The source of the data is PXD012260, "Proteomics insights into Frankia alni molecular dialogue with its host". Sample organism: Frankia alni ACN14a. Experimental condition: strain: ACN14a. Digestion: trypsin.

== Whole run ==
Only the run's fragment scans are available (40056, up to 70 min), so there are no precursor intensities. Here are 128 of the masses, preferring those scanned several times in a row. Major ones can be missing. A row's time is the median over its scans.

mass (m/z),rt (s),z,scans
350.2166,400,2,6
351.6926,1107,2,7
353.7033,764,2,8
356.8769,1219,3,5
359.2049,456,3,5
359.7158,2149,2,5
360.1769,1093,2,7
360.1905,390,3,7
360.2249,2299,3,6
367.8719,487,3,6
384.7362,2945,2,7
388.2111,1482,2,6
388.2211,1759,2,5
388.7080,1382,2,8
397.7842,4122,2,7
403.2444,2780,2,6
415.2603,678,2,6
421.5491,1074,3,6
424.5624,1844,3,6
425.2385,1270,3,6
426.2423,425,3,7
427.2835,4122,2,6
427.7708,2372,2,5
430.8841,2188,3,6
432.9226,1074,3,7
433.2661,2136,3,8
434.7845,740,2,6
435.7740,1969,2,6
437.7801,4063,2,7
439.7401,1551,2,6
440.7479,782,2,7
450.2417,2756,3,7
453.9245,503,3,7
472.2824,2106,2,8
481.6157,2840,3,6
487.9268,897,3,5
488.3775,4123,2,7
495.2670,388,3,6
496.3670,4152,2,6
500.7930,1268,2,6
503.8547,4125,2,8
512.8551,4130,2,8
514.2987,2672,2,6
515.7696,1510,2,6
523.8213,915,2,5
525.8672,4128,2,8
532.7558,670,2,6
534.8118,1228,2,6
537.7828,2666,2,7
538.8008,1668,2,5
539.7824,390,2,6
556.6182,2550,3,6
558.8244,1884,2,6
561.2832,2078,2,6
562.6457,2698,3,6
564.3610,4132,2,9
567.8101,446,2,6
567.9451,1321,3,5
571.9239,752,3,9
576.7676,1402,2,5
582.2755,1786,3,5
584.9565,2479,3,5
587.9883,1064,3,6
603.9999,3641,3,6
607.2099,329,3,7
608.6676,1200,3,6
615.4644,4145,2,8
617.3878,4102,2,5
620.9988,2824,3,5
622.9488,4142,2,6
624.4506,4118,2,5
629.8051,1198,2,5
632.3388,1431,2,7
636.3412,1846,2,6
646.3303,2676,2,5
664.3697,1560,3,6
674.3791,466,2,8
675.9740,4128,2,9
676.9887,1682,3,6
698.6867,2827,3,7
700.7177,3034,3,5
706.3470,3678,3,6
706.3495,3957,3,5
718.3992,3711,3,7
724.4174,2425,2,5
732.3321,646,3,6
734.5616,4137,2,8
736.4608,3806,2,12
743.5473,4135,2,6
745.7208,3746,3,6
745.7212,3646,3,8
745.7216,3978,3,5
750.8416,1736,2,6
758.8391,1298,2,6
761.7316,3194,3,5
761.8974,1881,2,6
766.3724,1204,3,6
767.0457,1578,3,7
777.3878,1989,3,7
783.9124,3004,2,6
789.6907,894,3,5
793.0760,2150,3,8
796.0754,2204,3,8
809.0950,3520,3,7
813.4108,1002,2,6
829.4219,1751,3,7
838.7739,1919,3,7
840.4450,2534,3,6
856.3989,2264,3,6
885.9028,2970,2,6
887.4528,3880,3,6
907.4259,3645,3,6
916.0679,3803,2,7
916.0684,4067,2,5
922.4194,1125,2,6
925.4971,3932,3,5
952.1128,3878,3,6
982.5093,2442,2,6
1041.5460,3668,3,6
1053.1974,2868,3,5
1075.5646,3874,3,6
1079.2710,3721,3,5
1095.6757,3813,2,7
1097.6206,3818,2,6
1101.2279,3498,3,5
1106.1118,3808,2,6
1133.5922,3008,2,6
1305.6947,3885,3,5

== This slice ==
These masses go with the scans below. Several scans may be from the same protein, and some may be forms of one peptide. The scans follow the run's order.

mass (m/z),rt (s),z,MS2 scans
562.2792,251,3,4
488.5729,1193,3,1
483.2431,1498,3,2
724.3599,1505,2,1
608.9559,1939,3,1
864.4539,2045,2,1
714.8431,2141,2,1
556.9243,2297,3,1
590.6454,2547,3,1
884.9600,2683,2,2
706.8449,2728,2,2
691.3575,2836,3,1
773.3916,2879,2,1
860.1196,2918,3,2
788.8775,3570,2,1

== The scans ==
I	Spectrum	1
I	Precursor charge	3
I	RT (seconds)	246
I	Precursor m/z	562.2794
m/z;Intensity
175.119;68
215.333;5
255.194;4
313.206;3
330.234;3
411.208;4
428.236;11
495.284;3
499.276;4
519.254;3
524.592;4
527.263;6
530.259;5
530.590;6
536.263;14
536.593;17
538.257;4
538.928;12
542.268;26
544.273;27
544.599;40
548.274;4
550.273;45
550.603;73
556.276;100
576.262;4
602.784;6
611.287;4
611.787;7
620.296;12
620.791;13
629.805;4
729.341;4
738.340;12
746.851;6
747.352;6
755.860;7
Peak annotations: none
Possible identities: unknown

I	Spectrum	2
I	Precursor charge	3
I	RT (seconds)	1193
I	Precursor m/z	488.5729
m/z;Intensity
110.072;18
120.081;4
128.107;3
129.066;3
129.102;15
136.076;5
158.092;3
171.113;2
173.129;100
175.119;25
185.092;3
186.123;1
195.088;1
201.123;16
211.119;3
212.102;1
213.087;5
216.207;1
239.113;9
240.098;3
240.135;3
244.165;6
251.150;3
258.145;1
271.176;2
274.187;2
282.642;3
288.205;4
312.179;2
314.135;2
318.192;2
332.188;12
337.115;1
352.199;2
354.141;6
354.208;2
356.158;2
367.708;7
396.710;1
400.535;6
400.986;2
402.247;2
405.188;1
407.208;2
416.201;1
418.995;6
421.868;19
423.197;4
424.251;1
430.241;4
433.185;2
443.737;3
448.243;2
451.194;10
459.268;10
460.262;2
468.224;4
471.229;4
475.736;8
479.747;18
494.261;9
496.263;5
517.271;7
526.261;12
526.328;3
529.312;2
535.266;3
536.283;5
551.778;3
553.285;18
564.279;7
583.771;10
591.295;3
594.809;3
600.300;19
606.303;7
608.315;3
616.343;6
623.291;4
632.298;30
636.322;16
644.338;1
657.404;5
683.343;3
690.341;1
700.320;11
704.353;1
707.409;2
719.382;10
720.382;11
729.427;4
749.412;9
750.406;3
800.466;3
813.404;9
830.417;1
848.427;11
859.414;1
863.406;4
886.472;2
Peak annotations:
175.119: y1
312.179: y2
496.263: y4
553.285: y5
700.320: y6
813.404: y7
407.208: y7(2+)
475.736: y8(2+)
526.261: y9(2+)
583.771: y10(2+)
632.298: y11(2+)
421.868: y11(3+)
201.123: b2
158.092: y1-NH3
636.322: y6-CH4SO
443.737: y8-CH4SO(2+)
494.261: y9-CH4SO(2+)
600.300: y11-CH4SO(2+)
623.291: y11-H2O(2+)
173.129: a2
185.092: internal-PS
211.119: internal-TH-CO
213.087: internal-PD
239.113: internal-TH
251.150: internal-HL
314.135: internal-PDT
352.199: internal-THL
354.141: internal-DTH
451.194: internal-PDTH
564.279: internal-PDTHL
110.072: immonium H
Possible identities:
1. SLPDTHLM(+15.99)GPSHR (99%)
Protein: Aldehyde dehydrogenase (FRAAL3552, Q0RJW5)
Likely interfering peptide: RLNAAHALVGSPTR (3+, m/z 488.28): y5 517.271, y6 616.343, y7 729.427, y8 800.466

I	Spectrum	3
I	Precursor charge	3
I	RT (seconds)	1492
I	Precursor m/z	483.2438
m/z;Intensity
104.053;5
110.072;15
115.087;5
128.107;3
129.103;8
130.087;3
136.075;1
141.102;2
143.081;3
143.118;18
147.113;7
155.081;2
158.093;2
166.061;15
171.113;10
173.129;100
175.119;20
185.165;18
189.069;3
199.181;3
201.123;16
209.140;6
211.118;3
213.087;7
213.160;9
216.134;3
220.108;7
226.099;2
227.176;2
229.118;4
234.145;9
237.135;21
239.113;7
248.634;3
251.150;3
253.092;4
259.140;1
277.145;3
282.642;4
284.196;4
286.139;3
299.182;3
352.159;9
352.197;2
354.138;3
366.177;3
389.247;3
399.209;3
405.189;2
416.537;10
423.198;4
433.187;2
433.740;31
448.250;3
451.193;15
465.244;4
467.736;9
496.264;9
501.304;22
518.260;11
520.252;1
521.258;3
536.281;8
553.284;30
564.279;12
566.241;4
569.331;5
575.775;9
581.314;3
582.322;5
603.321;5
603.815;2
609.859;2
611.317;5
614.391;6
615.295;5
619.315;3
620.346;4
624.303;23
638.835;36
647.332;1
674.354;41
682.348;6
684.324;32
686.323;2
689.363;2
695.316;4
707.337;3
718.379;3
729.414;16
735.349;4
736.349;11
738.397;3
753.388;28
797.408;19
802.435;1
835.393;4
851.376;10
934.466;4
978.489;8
Relative to scan 2, the neutral mass is about 15.99 Da lighter. Recurring here: scan 2's b2, y1, y4 and y5. Moved by the same mass, divided by the ion's charge: scan 2's y6 to 684.324, y7 to 797.408, y8(2+) to 467.736, y9(2+) to 518.260, y10(2+) to 575.775.
Peak annotations:
175.119: y1
399.209: y3
496.264: y4
248.634: y4(2+)
553.284: y5
277.145: y5(2+)
684.324: y6
797.408: y7
934.466: y8
467.736: y8(2+)
518.260: y9(2+)
575.775: y10(2+)
624.303: y11(2+)
416.537: y11(3+)
201.123: b2
158.093: y1-NH3
615.295: y11-H2O(2+)
173.129: a2
352.197: internal-THL
354.138: internal-DTH
451.193: internal-PDTH
564.279: internal-PDTHL
695.316: internal-PDTHLM
104.053: immonium M
110.072: immonium H
Possible identities:
1. SLPDTHLMGPSHR (99%)
Protein: Aldehyde dehydrogenase (FRAAL3552, Q0RJW5)

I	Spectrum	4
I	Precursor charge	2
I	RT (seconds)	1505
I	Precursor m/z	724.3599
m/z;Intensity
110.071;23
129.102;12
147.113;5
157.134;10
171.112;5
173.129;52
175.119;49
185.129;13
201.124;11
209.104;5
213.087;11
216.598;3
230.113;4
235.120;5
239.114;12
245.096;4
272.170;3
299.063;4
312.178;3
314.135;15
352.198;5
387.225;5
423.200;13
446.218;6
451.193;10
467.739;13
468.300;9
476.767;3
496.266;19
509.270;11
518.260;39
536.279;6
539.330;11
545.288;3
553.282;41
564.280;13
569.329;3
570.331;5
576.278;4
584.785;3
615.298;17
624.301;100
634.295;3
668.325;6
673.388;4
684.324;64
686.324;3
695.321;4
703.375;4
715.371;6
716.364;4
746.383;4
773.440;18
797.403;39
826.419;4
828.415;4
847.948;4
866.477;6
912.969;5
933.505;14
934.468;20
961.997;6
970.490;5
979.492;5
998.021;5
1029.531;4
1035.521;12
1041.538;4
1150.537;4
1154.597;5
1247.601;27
Same neutral mass as scan 3, in a different charge state and at about the same time. The peaks in common include that scan's y4, y5, y6, y7, y8, y8(2+), y9(2+) and y11(2+).
Peak annotations:
175.119: y1
312.178: y2
496.266: y4
553.282: y5
684.324: y6
797.403: y7
934.468: y8
467.739: y8(2+)
1035.521: y9
518.260: y9(2+)
1150.537: y10
1247.601: y11
624.301: y11(2+)
201.124: b2
615.298: y11-H2O(2+)
746.383: b7-H2O
173.129: a2
213.087: internal-PD
239.114: internal-TH
314.135: internal-PDT
352.198: internal-THL
451.193: internal-PDTH
564.280: internal-PDTHL
695.321: internal-PDTHLM
110.071: immonium H
Possible identities:
1. SLPDTHLMGPSHR (99%)
Protein: Aldehyde dehydrogenase (FRAAL3552, Q0RJW5)

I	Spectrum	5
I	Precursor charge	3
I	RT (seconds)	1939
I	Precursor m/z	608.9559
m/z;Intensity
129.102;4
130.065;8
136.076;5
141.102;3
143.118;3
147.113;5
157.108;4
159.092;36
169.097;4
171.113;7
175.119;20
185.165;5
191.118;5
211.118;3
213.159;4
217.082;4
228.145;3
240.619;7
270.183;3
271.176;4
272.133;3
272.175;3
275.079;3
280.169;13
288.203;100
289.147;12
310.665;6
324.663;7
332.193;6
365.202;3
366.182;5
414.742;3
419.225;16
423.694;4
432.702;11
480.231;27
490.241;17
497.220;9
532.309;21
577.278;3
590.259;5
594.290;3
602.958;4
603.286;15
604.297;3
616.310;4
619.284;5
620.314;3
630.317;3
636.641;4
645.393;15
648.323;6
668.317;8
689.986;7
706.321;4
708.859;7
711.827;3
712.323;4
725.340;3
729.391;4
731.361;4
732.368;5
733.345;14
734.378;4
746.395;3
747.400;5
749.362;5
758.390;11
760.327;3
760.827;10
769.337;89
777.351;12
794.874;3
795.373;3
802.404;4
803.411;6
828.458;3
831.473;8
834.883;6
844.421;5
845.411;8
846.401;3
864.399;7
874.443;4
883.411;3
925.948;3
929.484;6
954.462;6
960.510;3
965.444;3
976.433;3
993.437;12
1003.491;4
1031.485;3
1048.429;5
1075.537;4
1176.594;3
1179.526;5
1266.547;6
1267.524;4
Peak annotations:
175.119: y1
288.203: y2
280.169: y4(2+)
668.317: y11(2+)
834.883: y14(2+)
228.145: b2
490.241: b4
619.284: b5
706.321: b6
777.351: b7
1266.547: b11
711.827: b12(2+)
769.337: b13(2+)
157.108: y1-H2O
271.176: y2-NH3
844.421: y7-H2O
845.411: y7-NH3
1031.485: y8-NH3
211.118: b2-NH3
760.327: b7-NH3
760.827: b13-NH3(2+)
749.362: a7
602.958: parent-H2O(3+)
603.286: parent-NH3(3+)
217.082: internal-ES
272.133: internal-DR
159.092: immonium W
712.323: b12(2+)+i
Possible identities:
1. RAFDESAWSTDRDLR (90%)
Protein: Aldehyde dehydrogenase (FRAAL3552, Q0RJW5)

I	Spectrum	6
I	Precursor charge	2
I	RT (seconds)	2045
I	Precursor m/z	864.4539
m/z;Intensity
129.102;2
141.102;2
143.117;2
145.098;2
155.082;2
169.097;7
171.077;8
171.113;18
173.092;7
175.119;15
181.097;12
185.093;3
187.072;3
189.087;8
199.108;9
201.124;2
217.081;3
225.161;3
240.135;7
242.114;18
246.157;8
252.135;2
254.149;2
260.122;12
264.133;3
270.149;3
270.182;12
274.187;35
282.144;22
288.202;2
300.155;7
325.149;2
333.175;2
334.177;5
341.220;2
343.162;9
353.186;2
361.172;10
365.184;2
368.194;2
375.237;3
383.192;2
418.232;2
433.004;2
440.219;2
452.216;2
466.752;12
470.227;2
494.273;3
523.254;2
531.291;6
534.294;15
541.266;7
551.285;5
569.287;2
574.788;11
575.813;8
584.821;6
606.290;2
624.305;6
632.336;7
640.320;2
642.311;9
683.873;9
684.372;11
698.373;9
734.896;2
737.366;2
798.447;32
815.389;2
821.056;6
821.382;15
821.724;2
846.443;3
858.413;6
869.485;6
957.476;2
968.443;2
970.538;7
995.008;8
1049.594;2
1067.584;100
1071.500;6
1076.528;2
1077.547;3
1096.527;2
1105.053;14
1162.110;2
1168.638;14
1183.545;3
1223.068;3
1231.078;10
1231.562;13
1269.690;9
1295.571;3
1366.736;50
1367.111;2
Peak annotations:
175.119: y1
246.157: y2
531.291: y5
798.447: y8
869.485: y9
970.538: y10
1067.584: y11
534.294: y11(2+)
1168.638: y12
584.821: y12(2+)
1269.690: y13
1366.736: y14
683.873: y14(2+)
189.087: b2
260.122: b3
361.172: b4
858.413: b9
684.372: y7-NH3
575.813: y12-H2O(2+)
171.077: b2-H2O
242.114: b3-H2O
343.162: b4-H2O
440.219: b5-H2O
541.266: b6-H2O
642.311: b7-H2O
333.175: a4
141.102: internal-AP-CO
143.117: internal-AV-CO
145.098: internal-AT-CO
155.082: internal-AT-H2O
169.097: internal-AP
171.113: internal-AV
173.092: internal-AT
181.097: internal-TP-H2O
187.072: internal-GE
199.108: internal-TP
240.135: internal-APA
270.182: internal-AVV
282.144: internal-TPT-H2O
300.155: internal-TPT
Possible identities:
1. TSATPTTPTAPAVVGEAR selected as M+1 (99%)
Protein: Aldehyde dehydrogenase (FRAAL3552, Q0RJW5)

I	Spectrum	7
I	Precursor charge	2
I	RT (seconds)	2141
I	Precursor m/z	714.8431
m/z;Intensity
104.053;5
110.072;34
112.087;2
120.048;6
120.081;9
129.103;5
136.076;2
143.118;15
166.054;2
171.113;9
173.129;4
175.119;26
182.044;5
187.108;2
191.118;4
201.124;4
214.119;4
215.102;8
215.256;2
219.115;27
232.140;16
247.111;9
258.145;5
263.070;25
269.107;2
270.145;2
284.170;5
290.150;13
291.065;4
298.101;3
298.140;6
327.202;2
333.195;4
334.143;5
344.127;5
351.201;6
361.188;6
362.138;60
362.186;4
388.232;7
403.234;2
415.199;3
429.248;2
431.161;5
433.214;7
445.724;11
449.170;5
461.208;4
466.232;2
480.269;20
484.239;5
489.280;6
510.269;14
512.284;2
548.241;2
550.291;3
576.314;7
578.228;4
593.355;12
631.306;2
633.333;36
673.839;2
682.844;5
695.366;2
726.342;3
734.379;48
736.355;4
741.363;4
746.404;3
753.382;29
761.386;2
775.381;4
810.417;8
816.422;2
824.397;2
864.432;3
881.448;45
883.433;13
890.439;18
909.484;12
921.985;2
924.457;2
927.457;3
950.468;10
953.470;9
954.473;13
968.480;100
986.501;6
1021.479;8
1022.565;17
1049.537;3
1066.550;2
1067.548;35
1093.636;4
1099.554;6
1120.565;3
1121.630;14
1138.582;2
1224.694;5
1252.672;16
Peak annotations:
175.119: y1
232.140: y2
388.232: y4
489.280: y5
576.314: y6
633.333: y7
734.379: y8
881.448: y9
968.480: y10
1067.548: y11
215.102: b2
362.138: b3
461.208: b4
548.241: b5
950.468: y10-H2O
1049.537: y11-H2O
298.140: b3-CH4SO
344.127: b3-H2O
484.239: b5-CH4SO
631.306: b6-CH4SO
187.108: a2
334.143: a3
433.214: a4
682.844: parent-CH4SO(2+)
214.119: internal-GVG
219.115: internal-M(+15.99)V-CO
247.111: internal-M(+15.99)V
258.145: internal-TGV
263.070: internal-DM(+15.99)
449.170: internal-DM(+15.99)VS
104.053: immonium M
112.087: immonium R-NH3
120.081: immonium F
Possible identities:
1. VDM(+15.99)VSFTGSTGVGR (99%)
Protein: Aldehyde dehydrogenase (FRAAL3552, Q0RJW5)
Likely interfering peptide: AVEAARPDVLVMHC(+57.02)LPAHR (3+, m/z 714.71): b2 171.113, y4 480.269, y5 593.355, y6 753.382, b8 810.417, y7 890.439, b9 909.484, y8 1021.479, b10 1022.565, b11 1121.630, b12 1252.672

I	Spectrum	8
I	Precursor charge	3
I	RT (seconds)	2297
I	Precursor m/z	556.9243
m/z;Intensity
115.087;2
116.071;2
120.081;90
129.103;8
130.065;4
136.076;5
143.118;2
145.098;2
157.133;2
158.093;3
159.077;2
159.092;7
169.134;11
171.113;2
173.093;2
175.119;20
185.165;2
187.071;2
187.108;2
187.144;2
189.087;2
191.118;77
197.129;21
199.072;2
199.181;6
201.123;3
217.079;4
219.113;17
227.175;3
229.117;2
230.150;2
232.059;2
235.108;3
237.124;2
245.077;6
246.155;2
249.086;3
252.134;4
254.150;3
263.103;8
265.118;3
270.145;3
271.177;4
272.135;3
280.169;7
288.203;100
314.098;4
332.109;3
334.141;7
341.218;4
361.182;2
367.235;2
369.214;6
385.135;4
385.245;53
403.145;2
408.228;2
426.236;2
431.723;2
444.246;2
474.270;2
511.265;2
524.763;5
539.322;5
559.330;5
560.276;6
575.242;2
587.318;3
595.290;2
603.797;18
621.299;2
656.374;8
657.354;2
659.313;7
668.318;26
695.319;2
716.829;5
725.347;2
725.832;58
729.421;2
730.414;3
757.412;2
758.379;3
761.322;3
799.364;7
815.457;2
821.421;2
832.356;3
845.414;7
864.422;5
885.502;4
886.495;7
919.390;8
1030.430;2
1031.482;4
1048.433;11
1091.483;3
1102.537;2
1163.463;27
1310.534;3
Compared with scan 5, the neutral mass is about 156.09 Da lighter. Shared peaks include scan 5's y1, y2, y4(2+) and y11(2+). Moved by the same mass: scan 5's b4 to 334.141 (b3 here).
Peak annotations:
175.119: y1
288.203: y2
559.330: y4
280.169: y4(2+)
431.723: y7(2+)
524.763: y8(2+)
560.276: y9(2+)
603.797: y10(2+)
668.318: y11(2+)
725.832: y12(2+)
799.364: y13(2+)
219.113: b2
334.141: b3
158.093: y1-NH3
271.177: y2-NH3
758.379: y6-NH3
845.414: y7-NH3
1031.482: y8-NH3
1102.537: y9-NH3
659.313: y11-H2O(2+)
716.829: y12-H2O(2+)
191.118: a2
159.077: internal-SA
189.087: internal-ST
201.123: internal-DL-CO
229.117: internal-DL
235.108: internal-FD-CO
245.077: internal-DE
263.103: internal-FD
272.135: internal-DR
314.098: internal-DES-H2O
332.109: internal-DES
403.145: internal-DESA
120.081: immonium F
159.092: immonium W
Possible identities:
1. AFDESAWSTDRDLR (99%)
Protein: Aldehyde dehydrogenase (FRAAL3552, Q0RJW5)

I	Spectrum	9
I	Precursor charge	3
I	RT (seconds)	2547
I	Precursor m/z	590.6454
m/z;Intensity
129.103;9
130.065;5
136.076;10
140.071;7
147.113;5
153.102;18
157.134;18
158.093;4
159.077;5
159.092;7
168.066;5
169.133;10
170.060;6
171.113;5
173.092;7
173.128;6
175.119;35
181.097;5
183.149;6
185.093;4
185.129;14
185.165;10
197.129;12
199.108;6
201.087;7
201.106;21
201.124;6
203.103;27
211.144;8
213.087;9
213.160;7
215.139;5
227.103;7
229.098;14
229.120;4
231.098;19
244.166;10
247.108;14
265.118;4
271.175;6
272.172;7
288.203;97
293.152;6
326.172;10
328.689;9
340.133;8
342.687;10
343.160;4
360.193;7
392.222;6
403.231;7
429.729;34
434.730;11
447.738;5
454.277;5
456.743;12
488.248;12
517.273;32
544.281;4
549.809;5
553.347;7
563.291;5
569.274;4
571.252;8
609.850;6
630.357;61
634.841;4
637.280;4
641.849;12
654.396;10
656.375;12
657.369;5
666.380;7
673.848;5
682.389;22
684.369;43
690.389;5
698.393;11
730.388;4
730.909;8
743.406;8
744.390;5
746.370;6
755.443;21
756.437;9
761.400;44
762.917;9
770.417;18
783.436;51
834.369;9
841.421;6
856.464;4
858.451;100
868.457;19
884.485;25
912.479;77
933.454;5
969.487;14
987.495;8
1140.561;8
Peak annotations:
175.119: y1
288.203: y2
403.231: y3
517.273: y4
630.357: y5
761.400: y6
858.451: y7
429.729: y7(2+)
987.495: y8
641.849: y11(2+)
770.417: y13(2+)
231.098: b2
488.248: b4
293.152: b5(2+)
684.369: b6
342.687: b6(2+)
783.436: b7
392.222: b7(2+)
912.479: b8
456.743: b8(2+)
158.093: y1-NH3
271.175: y2-NH3
841.421: y7-NH3
969.487: y8-H2O
213.087: b2-H2O
447.738: b8-H2O(2+)
203.103: a2
656.375: a6
755.443: a7
884.485: a8
169.133: internal-PV-CO
197.129: internal-PV
199.108: internal-EP-CO
201.106: internal-PM-CO
201.124: internal-VE-CO
227.103: internal-EP
229.098: internal-PM
229.120: internal-VE
326.172: internal-VEP
343.160: internal-LND
454.277: internal-TRPV
571.252: internal-PMLND
Possible identities:
1. TETRPVVEPMLNDLR (99%)
Protein: DinB-like domain-containing protein (FRAAL4714, Q0RGN2)

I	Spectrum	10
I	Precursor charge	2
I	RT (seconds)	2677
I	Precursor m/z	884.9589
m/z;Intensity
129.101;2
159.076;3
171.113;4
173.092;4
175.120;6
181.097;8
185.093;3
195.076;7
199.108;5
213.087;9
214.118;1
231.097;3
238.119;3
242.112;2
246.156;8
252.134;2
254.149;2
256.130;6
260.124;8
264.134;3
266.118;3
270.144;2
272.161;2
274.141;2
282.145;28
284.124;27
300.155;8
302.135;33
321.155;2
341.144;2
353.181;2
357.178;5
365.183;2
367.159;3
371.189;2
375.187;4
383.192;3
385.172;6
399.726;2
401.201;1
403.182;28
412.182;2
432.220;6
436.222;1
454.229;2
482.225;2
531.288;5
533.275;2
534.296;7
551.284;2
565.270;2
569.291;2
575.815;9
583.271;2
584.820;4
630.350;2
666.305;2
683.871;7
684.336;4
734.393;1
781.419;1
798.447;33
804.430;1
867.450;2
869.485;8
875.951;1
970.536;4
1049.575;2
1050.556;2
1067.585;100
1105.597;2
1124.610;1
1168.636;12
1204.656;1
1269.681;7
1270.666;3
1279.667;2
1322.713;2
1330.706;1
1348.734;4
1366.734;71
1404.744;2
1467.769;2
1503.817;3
Peak annotations:
175.120: y1
246.156: y2
432.220: y4
531.288: y5
798.447: y8
869.485: y9
970.536: y10
1067.585: y11
534.296: y11(2+)
1168.636: y12
584.820: y12(2+)
1269.681: y13
1366.734: y14
683.871: y14(2+)
1467.769: y15
734.393: y15(2+)
231.097: b2
302.135: b3
403.182: b4
781.419: y8-NH3
1049.575: y11-H2O
1050.556: y11-NH3
575.815: y12-H2O(2+)
1348.734: y14-H2O
804.430: y17-H2O(2+)
213.087: b2-H2O
284.124: b3-H2O
385.172: b4-H2O
482.225: b5-H2O
583.271: b6-H2O
274.141: a3
375.187: a4
875.951: parent-H2O(2+)
159.076: internal-SA
171.113: internal-AV
173.092: internal-AT
181.097: internal-TP-H2O
199.108: internal-TP
242.112: internal-SAT-H2O
252.134: internal-ATP-H2O
260.124: internal-SAT
270.144: internal-ATP
282.145: internal-TPT-H2O
300.155: internal-TPT
357.178: internal-SATP
401.201: internal-TPTT
569.291: internal-PTTPTA
Possible identities:
1. (+42.01)-TSATPTTPTAPAVVGEAR (99%)
Protein: Aldehyde dehydrogenase (FRAAL3552, Q0RJW5)

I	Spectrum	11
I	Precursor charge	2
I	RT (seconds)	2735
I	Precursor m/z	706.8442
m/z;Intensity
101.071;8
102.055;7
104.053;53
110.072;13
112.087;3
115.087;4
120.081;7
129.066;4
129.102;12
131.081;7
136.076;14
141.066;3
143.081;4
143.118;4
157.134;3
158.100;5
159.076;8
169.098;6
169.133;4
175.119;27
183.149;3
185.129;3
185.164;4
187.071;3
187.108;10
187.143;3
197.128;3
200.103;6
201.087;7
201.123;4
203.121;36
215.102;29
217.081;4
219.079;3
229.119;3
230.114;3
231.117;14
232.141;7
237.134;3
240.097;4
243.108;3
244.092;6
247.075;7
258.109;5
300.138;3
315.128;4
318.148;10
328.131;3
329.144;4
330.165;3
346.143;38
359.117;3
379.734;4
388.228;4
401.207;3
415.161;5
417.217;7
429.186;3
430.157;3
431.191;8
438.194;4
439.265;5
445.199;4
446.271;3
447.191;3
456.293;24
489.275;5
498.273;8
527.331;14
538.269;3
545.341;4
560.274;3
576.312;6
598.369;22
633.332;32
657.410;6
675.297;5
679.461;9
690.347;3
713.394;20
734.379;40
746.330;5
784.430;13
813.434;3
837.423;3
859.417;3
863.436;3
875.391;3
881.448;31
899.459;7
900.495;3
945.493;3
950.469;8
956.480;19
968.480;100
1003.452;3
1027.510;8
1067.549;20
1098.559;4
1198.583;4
Compared with scan 7, this peptide measures about 16.00 Da lighter. The peaks in common include scan 7's y4, y5, y6, y7, y8, y9, y10 and y11. Moved by the same mass: scan 7's b3 to 346.143.
Peak annotations:
175.119: y1
232.141: y2
388.228: y4
489.275: y5
576.312: y6
633.332: y7
734.379: y8
881.448: y9
968.480: y10
1067.549: y11
1198.583: y12
215.102: b2
346.143: b3
863.436: y9-H2O
950.469: y10-H2O
328.131: b3-H2O
187.108: a2
318.148: a3
131.081: internal-TG-CO
141.066: internal-TG-H2O
159.076: internal-TG
203.121: internal-MV-CO
219.079: internal-DM-CO
231.117: internal-MV
247.075: internal-DM
104.053: immonium M
112.087: immonium R-NH3
120.081: immonium F
Possible identities:
1. VDMVSFTGSTGVGR (99%)
Protein: Aldehyde dehydrogenase (FRAAL3552, Q0RJW5)

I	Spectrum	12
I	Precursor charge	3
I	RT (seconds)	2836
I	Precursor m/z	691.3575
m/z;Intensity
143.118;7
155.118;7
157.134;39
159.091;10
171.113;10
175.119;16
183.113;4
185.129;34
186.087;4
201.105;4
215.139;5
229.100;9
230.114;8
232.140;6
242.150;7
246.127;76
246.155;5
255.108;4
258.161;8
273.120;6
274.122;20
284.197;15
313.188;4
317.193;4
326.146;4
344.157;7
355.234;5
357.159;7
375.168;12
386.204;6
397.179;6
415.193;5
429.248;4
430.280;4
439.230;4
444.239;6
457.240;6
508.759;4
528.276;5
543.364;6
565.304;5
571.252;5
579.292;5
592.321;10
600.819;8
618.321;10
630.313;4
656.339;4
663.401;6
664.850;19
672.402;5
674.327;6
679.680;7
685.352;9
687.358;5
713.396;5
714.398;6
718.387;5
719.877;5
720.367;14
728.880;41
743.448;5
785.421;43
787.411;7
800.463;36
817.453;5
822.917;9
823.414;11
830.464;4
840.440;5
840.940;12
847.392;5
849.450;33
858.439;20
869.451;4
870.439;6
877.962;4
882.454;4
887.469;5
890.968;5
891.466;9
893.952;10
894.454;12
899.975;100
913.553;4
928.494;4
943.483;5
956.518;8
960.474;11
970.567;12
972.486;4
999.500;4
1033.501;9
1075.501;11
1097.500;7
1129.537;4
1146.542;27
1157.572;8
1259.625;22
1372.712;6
Peak annotations:
175.119: y1
887.469: y7
444.239: y7(2+)
508.759: y8(2+)
565.304: y9(2+)
600.819: y10(2+)
664.850: y11(2+)
728.880: y12(2+)
785.421: y13(2+)
849.450: y14(2+)
899.975: y15(2+)
956.518: y16(2+)
274.122: b2
375.168: b3
528.276: y4-NH3
870.439: y7-NH3
656.339: y11-NH3(2+)
719.877: y12-H2O(2+)
720.367: y12-NH3(2+)
840.440: y14-H2O(2+)
840.940: y14-NH3(2+)
890.968: y15-H2O(2+)
891.466: y15-NH3(2+)
357.159: b3-H2O
246.127: a2
685.352: parent-H2O(3+)
157.134: internal-AL-CO
185.129: internal-AL
215.139: internal-LT
230.114: internal-TQ
242.150: internal-QL
313.188: internal-QAL
415.193: internal-ERE
Possible identities:
1. C(+57.02)LTQLQQALEGEREQLR (99%)
Protein: Aldehyde dehydrogenase (FRAAL3552, Q0RJW5)
Likely interfering peptide: ARYPEGLANQGIGAELIAAR (3+, m/z 690.71): y2 246.155, y3 317.193, y4 430.280, y5 543.364, y6 672.402, b6 674.327, b7 787.411, y8 800.463, y9 913.553, y10 970.567, b9 972.486, b11 1157.572

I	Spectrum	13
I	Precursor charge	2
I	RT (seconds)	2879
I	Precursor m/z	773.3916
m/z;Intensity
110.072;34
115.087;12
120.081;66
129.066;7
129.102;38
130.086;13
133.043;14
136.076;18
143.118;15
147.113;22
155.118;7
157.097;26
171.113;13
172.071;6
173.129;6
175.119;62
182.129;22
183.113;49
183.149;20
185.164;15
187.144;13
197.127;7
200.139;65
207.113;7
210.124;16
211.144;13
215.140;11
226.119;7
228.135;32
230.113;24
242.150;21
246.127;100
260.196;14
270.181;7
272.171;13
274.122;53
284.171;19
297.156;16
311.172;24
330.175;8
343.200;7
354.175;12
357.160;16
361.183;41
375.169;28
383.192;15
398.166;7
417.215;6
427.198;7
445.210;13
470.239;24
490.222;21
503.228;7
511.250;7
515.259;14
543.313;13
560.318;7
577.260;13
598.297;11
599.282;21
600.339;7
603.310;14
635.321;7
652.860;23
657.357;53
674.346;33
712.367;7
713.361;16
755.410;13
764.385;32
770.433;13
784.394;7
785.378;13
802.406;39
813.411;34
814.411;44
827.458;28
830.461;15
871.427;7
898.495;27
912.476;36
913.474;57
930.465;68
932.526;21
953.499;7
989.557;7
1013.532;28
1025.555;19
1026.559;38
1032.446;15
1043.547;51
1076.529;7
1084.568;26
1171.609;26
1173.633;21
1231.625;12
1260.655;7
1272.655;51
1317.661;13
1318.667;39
Against scan 12, this peptide measures about 526.28 Da lighter. The peaks in common include that scan's b2, b3 and y1. Moved by the same mass: scan 12's y7 to 361.183 (y3 here).
Peak annotations:
175.119: y1
361.183: y3
490.222: y4
603.310: y5
674.346: y6
802.406: y7
930.465: y8
1043.547: y9
1171.609: y10
1272.655: y11
274.122: b2
375.169: b3
503.228: b4
784.394: y7-H2O
785.378: y7-NH3
357.160: b3-H2O
598.297: b5-H2O
599.282: b5-NH3
133.043: a1
246.127: a2
764.385: parent-H2O(2+)
343.200: internal-LTQ
Possible identities:
1. C(+57.02)LTQLQQALEGER (99%)
Protein: Aldehyde dehydrogenase (FRAAL3552, Q0RJW5)

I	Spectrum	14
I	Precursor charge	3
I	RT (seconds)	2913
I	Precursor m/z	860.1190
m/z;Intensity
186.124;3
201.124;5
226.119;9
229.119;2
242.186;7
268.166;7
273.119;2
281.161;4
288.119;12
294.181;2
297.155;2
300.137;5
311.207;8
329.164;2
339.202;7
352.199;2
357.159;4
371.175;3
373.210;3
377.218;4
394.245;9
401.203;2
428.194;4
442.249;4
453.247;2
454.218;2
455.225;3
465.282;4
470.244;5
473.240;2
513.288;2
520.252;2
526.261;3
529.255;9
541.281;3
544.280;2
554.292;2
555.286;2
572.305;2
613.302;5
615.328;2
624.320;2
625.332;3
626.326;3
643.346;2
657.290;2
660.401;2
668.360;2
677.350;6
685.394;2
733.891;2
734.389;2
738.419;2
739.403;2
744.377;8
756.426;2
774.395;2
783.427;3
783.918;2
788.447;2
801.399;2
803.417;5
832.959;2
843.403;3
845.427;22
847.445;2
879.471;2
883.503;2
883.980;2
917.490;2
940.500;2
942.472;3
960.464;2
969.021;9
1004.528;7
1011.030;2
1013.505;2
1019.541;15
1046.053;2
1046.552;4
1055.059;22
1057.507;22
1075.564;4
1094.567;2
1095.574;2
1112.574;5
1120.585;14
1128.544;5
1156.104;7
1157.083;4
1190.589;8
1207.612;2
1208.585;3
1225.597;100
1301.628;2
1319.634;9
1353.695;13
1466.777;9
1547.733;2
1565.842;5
Peak annotations:
744.377: y6
845.427: y7
1057.507: y9
529.255: y9(2+)
1128.544: y10
1225.597: y11
613.302: y11(2+)
1353.695: y12
677.350: y12(2+)
1466.777: y13
733.891: y13(2+)
1565.842: y14
783.427: y14(2+)
832.959: y15(2+)
940.500: y17(2+)
969.021: y18(2+)
1019.541: y19(2+)
1055.059: y20(2+)
1120.585: y21(2+)
1156.104: y22(2+)
803.417: y23(3+)
268.166: b3
339.202: b4
470.244: b5
541.281: b6
1013.505: b11
1112.574: b12
520.252: y9-H2O(2+)
1011.030: y19-NH3(2+)
1046.053: y20-H2O(2+)
1046.552: y20-NH3(2+)
624.320: b7-H2O
1094.567: b12-H2O
311.207: a4
442.249: a5
513.288: a6
201.124: internal-TV
226.119: internal-GPA
242.186: internal-LK
273.119: internal-TGN
300.137: internal-PAM
357.159: internal-GPAM
371.175: internal-PAMA
394.245: internal-KPAP
734.389: y13(2+)+i
1095.574: b12-H2O+i
Possible identities:
1. LGPAMATGNTVVLKPAPDTPWNATR (99%)
Protein: Aldehyde dehydrogenase (FRAAL3552, Q0RJW5)
Likely interfering peptide: TADIEDASEQSLEALK (2+, m/z 860.41): b3 288.119, b4 401.203, y7 788.447, y8 917.490, y9 1004.528, y10 1075.564, y11 1190.589, y12 1319.634

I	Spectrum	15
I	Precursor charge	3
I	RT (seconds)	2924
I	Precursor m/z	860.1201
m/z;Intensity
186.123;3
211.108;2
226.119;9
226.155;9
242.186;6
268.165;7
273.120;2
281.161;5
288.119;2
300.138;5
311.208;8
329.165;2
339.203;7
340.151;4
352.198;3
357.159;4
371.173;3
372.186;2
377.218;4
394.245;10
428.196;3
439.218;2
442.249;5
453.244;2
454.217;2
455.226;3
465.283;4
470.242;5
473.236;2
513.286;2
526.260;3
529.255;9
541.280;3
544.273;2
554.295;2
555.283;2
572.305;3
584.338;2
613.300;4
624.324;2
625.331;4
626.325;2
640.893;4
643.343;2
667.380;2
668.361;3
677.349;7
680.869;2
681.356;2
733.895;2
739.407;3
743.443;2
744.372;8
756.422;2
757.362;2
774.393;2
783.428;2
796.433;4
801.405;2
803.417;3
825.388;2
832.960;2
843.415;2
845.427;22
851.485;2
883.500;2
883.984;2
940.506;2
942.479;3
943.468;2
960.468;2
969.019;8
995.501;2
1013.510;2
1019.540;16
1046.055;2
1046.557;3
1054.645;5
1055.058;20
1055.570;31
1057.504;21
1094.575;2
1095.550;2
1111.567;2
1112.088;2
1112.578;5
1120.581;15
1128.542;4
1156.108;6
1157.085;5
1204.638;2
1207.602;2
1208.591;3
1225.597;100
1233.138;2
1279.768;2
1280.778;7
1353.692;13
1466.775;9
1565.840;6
The same precursor as scan 14 and at about the same time. Recurring here: that scan's y15(2+), y17(2+), y18(2+), y19(2+), y20(2+), y21(2+), y22(2+) and y23(3+).
Peak annotations:
744.372: y6
845.427: y7
1057.504: y9
529.255: y9(2+)
1128.542: y10
1225.597: y11
613.300: y11(2+)
1353.692: y12
677.349: y12(2+)
1466.775: y13
733.895: y13(2+)
1565.840: y14
783.428: y14(2+)
832.960: y15(2+)
940.506: y17(2+)
969.019: y18(2+)
1019.540: y19(2+)
1055.058: y20(2+)
1120.581: y21(2+)
1156.108: y22(2+)
803.417: y23(3+)
1233.138: y24(2+)
268.165: b3
339.203: b4
470.242: b5
541.280: b6
1013.510: b11
1112.578: b12
1046.055: y20-H2O(2+)
1111.567: y21-H2O(2+)
624.324: b7-H2O
995.501: b11-H2O
1094.575: b12-H2O
1095.550: b12-NH3
311.208: a4
442.249: a5
513.286: a6
226.119: internal-GPA
226.155: internal-KP
242.186: internal-LK
273.120: internal-TGN
300.138: internal-PAM
357.159: internal-GPAM
371.173: internal-PAMA
372.186: internal-GNTV
394.245: internal-KPAP
1046.557: y20-H2O(2+)+i
Possible identities:
1. LGPAMATGNTVVLKPAPDTPWNATR (99%)
Protein: Aldehyde dehydrogenase (FRAAL3552, Q0RJW5)

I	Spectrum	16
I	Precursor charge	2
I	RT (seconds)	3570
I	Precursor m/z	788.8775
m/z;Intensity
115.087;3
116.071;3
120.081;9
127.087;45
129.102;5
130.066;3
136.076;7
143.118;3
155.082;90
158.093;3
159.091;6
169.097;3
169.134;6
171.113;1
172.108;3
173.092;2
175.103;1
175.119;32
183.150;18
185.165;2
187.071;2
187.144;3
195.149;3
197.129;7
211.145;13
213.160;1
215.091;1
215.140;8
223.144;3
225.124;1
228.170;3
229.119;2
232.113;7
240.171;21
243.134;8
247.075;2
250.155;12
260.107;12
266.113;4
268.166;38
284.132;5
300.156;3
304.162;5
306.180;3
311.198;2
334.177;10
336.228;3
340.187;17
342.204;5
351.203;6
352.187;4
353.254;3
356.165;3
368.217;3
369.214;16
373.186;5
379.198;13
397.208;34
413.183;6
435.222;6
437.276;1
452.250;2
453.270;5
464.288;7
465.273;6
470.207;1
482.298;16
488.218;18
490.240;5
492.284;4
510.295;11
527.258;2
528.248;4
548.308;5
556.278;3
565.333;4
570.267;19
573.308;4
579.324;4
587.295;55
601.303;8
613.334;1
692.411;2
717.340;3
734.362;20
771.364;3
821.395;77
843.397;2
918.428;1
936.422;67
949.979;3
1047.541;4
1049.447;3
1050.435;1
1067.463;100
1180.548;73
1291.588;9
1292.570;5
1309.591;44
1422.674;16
Peak annotations:
175.119: y1
304.162: y2
490.240: y3
587.295: y4
734.362: y5
821.395: y6
936.422: y7
1067.463: y8
1180.548: y9
1309.591: y10
1422.674: y11
155.082: b2
268.166: b3
397.208: b4
510.295: b5
843.397: b8
158.093: y1-NH3
570.267: y4-NH3
717.340: y5-NH3
1049.447: y8-H2O
1050.435: y8-NH3
1291.588: y10-H2O
1292.570: y10-NH3
250.155: b3-H2O
379.198: b4-H2O
492.284: b5-H2O
127.087: a2
240.171: a3
369.214: a4
482.298: a5
183.150: internal-PL-CO
211.145: internal-PL
215.140: internal-LE-CO
225.124: internal-LE-H2O
243.134: internal-LE
247.075: internal-MD
340.187: internal-PLE
413.183: internal-PWE
453.270: internal-PLEL
120.081: immonium F
159.091: immonium W
Possible identities:
1. GPLELMDSFPWER (99%)
Protein: Aldehyde dehydrogenase (FRAAL3552, Q0RJW5)

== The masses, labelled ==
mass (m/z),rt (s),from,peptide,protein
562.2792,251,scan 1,unknown,-
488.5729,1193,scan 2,SLPDTHLM(+15.99)GPSHR,Aldehyde dehydrogenase (Q0RJW5)
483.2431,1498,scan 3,SLPDTHLMGPSHR,Aldehyde dehydrogenase (Q0RJW5)
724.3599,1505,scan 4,SLPDTHLMGPSHR,Aldehyde dehydrogenase (Q0RJW5)
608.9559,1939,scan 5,RAFDESAWSTDRDLR,Aldehyde dehydrogenase (Q0RJW5)
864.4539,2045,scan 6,TSATPTTPTAPAVVGEAR selected as M+1,Aldehyde dehydrogenase (Q0RJW5)
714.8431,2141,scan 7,VDM(+15.99)VSFTGSTGVGR,Aldehyde dehydrogenase (Q0RJW5)
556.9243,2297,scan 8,AFDESAWSTDRDLR,Aldehyde dehydrogenase (Q0RJW5)
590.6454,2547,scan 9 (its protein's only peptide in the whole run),TETRPVVEPMLNDLR,DinB-like domain-containing protein (Q0RGN2) (rests on one peptide)
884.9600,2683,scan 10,(+42.01)-TSATPTTPTAPAVVGEAR,Aldehyde dehydrogenase (Q0RJW5)
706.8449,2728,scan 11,VDMVSFTGSTGVGR,Aldehyde dehydrogenase (Q0RJW5)
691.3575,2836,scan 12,C(+57.02)LTQLQQALEGEREQLR,Aldehyde dehydrogenase (Q0RJW5)
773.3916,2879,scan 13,C(+57.02)LTQLQQALEGER,Aldehyde dehydrogenase (Q0RJW5)
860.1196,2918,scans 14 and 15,LGPAMATGNTVVLKPAPDTPWNATR,Aldehyde dehydrogenase (Q0RJW5)
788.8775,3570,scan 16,GPLELMDSFPWER,Aldehyde dehydrogenase (Q0RJW5)

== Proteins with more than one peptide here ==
- Scans 2, 3, 4, 5, 6, 7, 8, 10, 11, 12, 13, 14, 15 and 16: 9 peptides of Aldehyde dehydrogenase (FRAAL3552, Q0RJW5). These scans cover residues 2-19, 66-80, 83-99, 128-153, 180-204 and 240-253 of its 499 residues.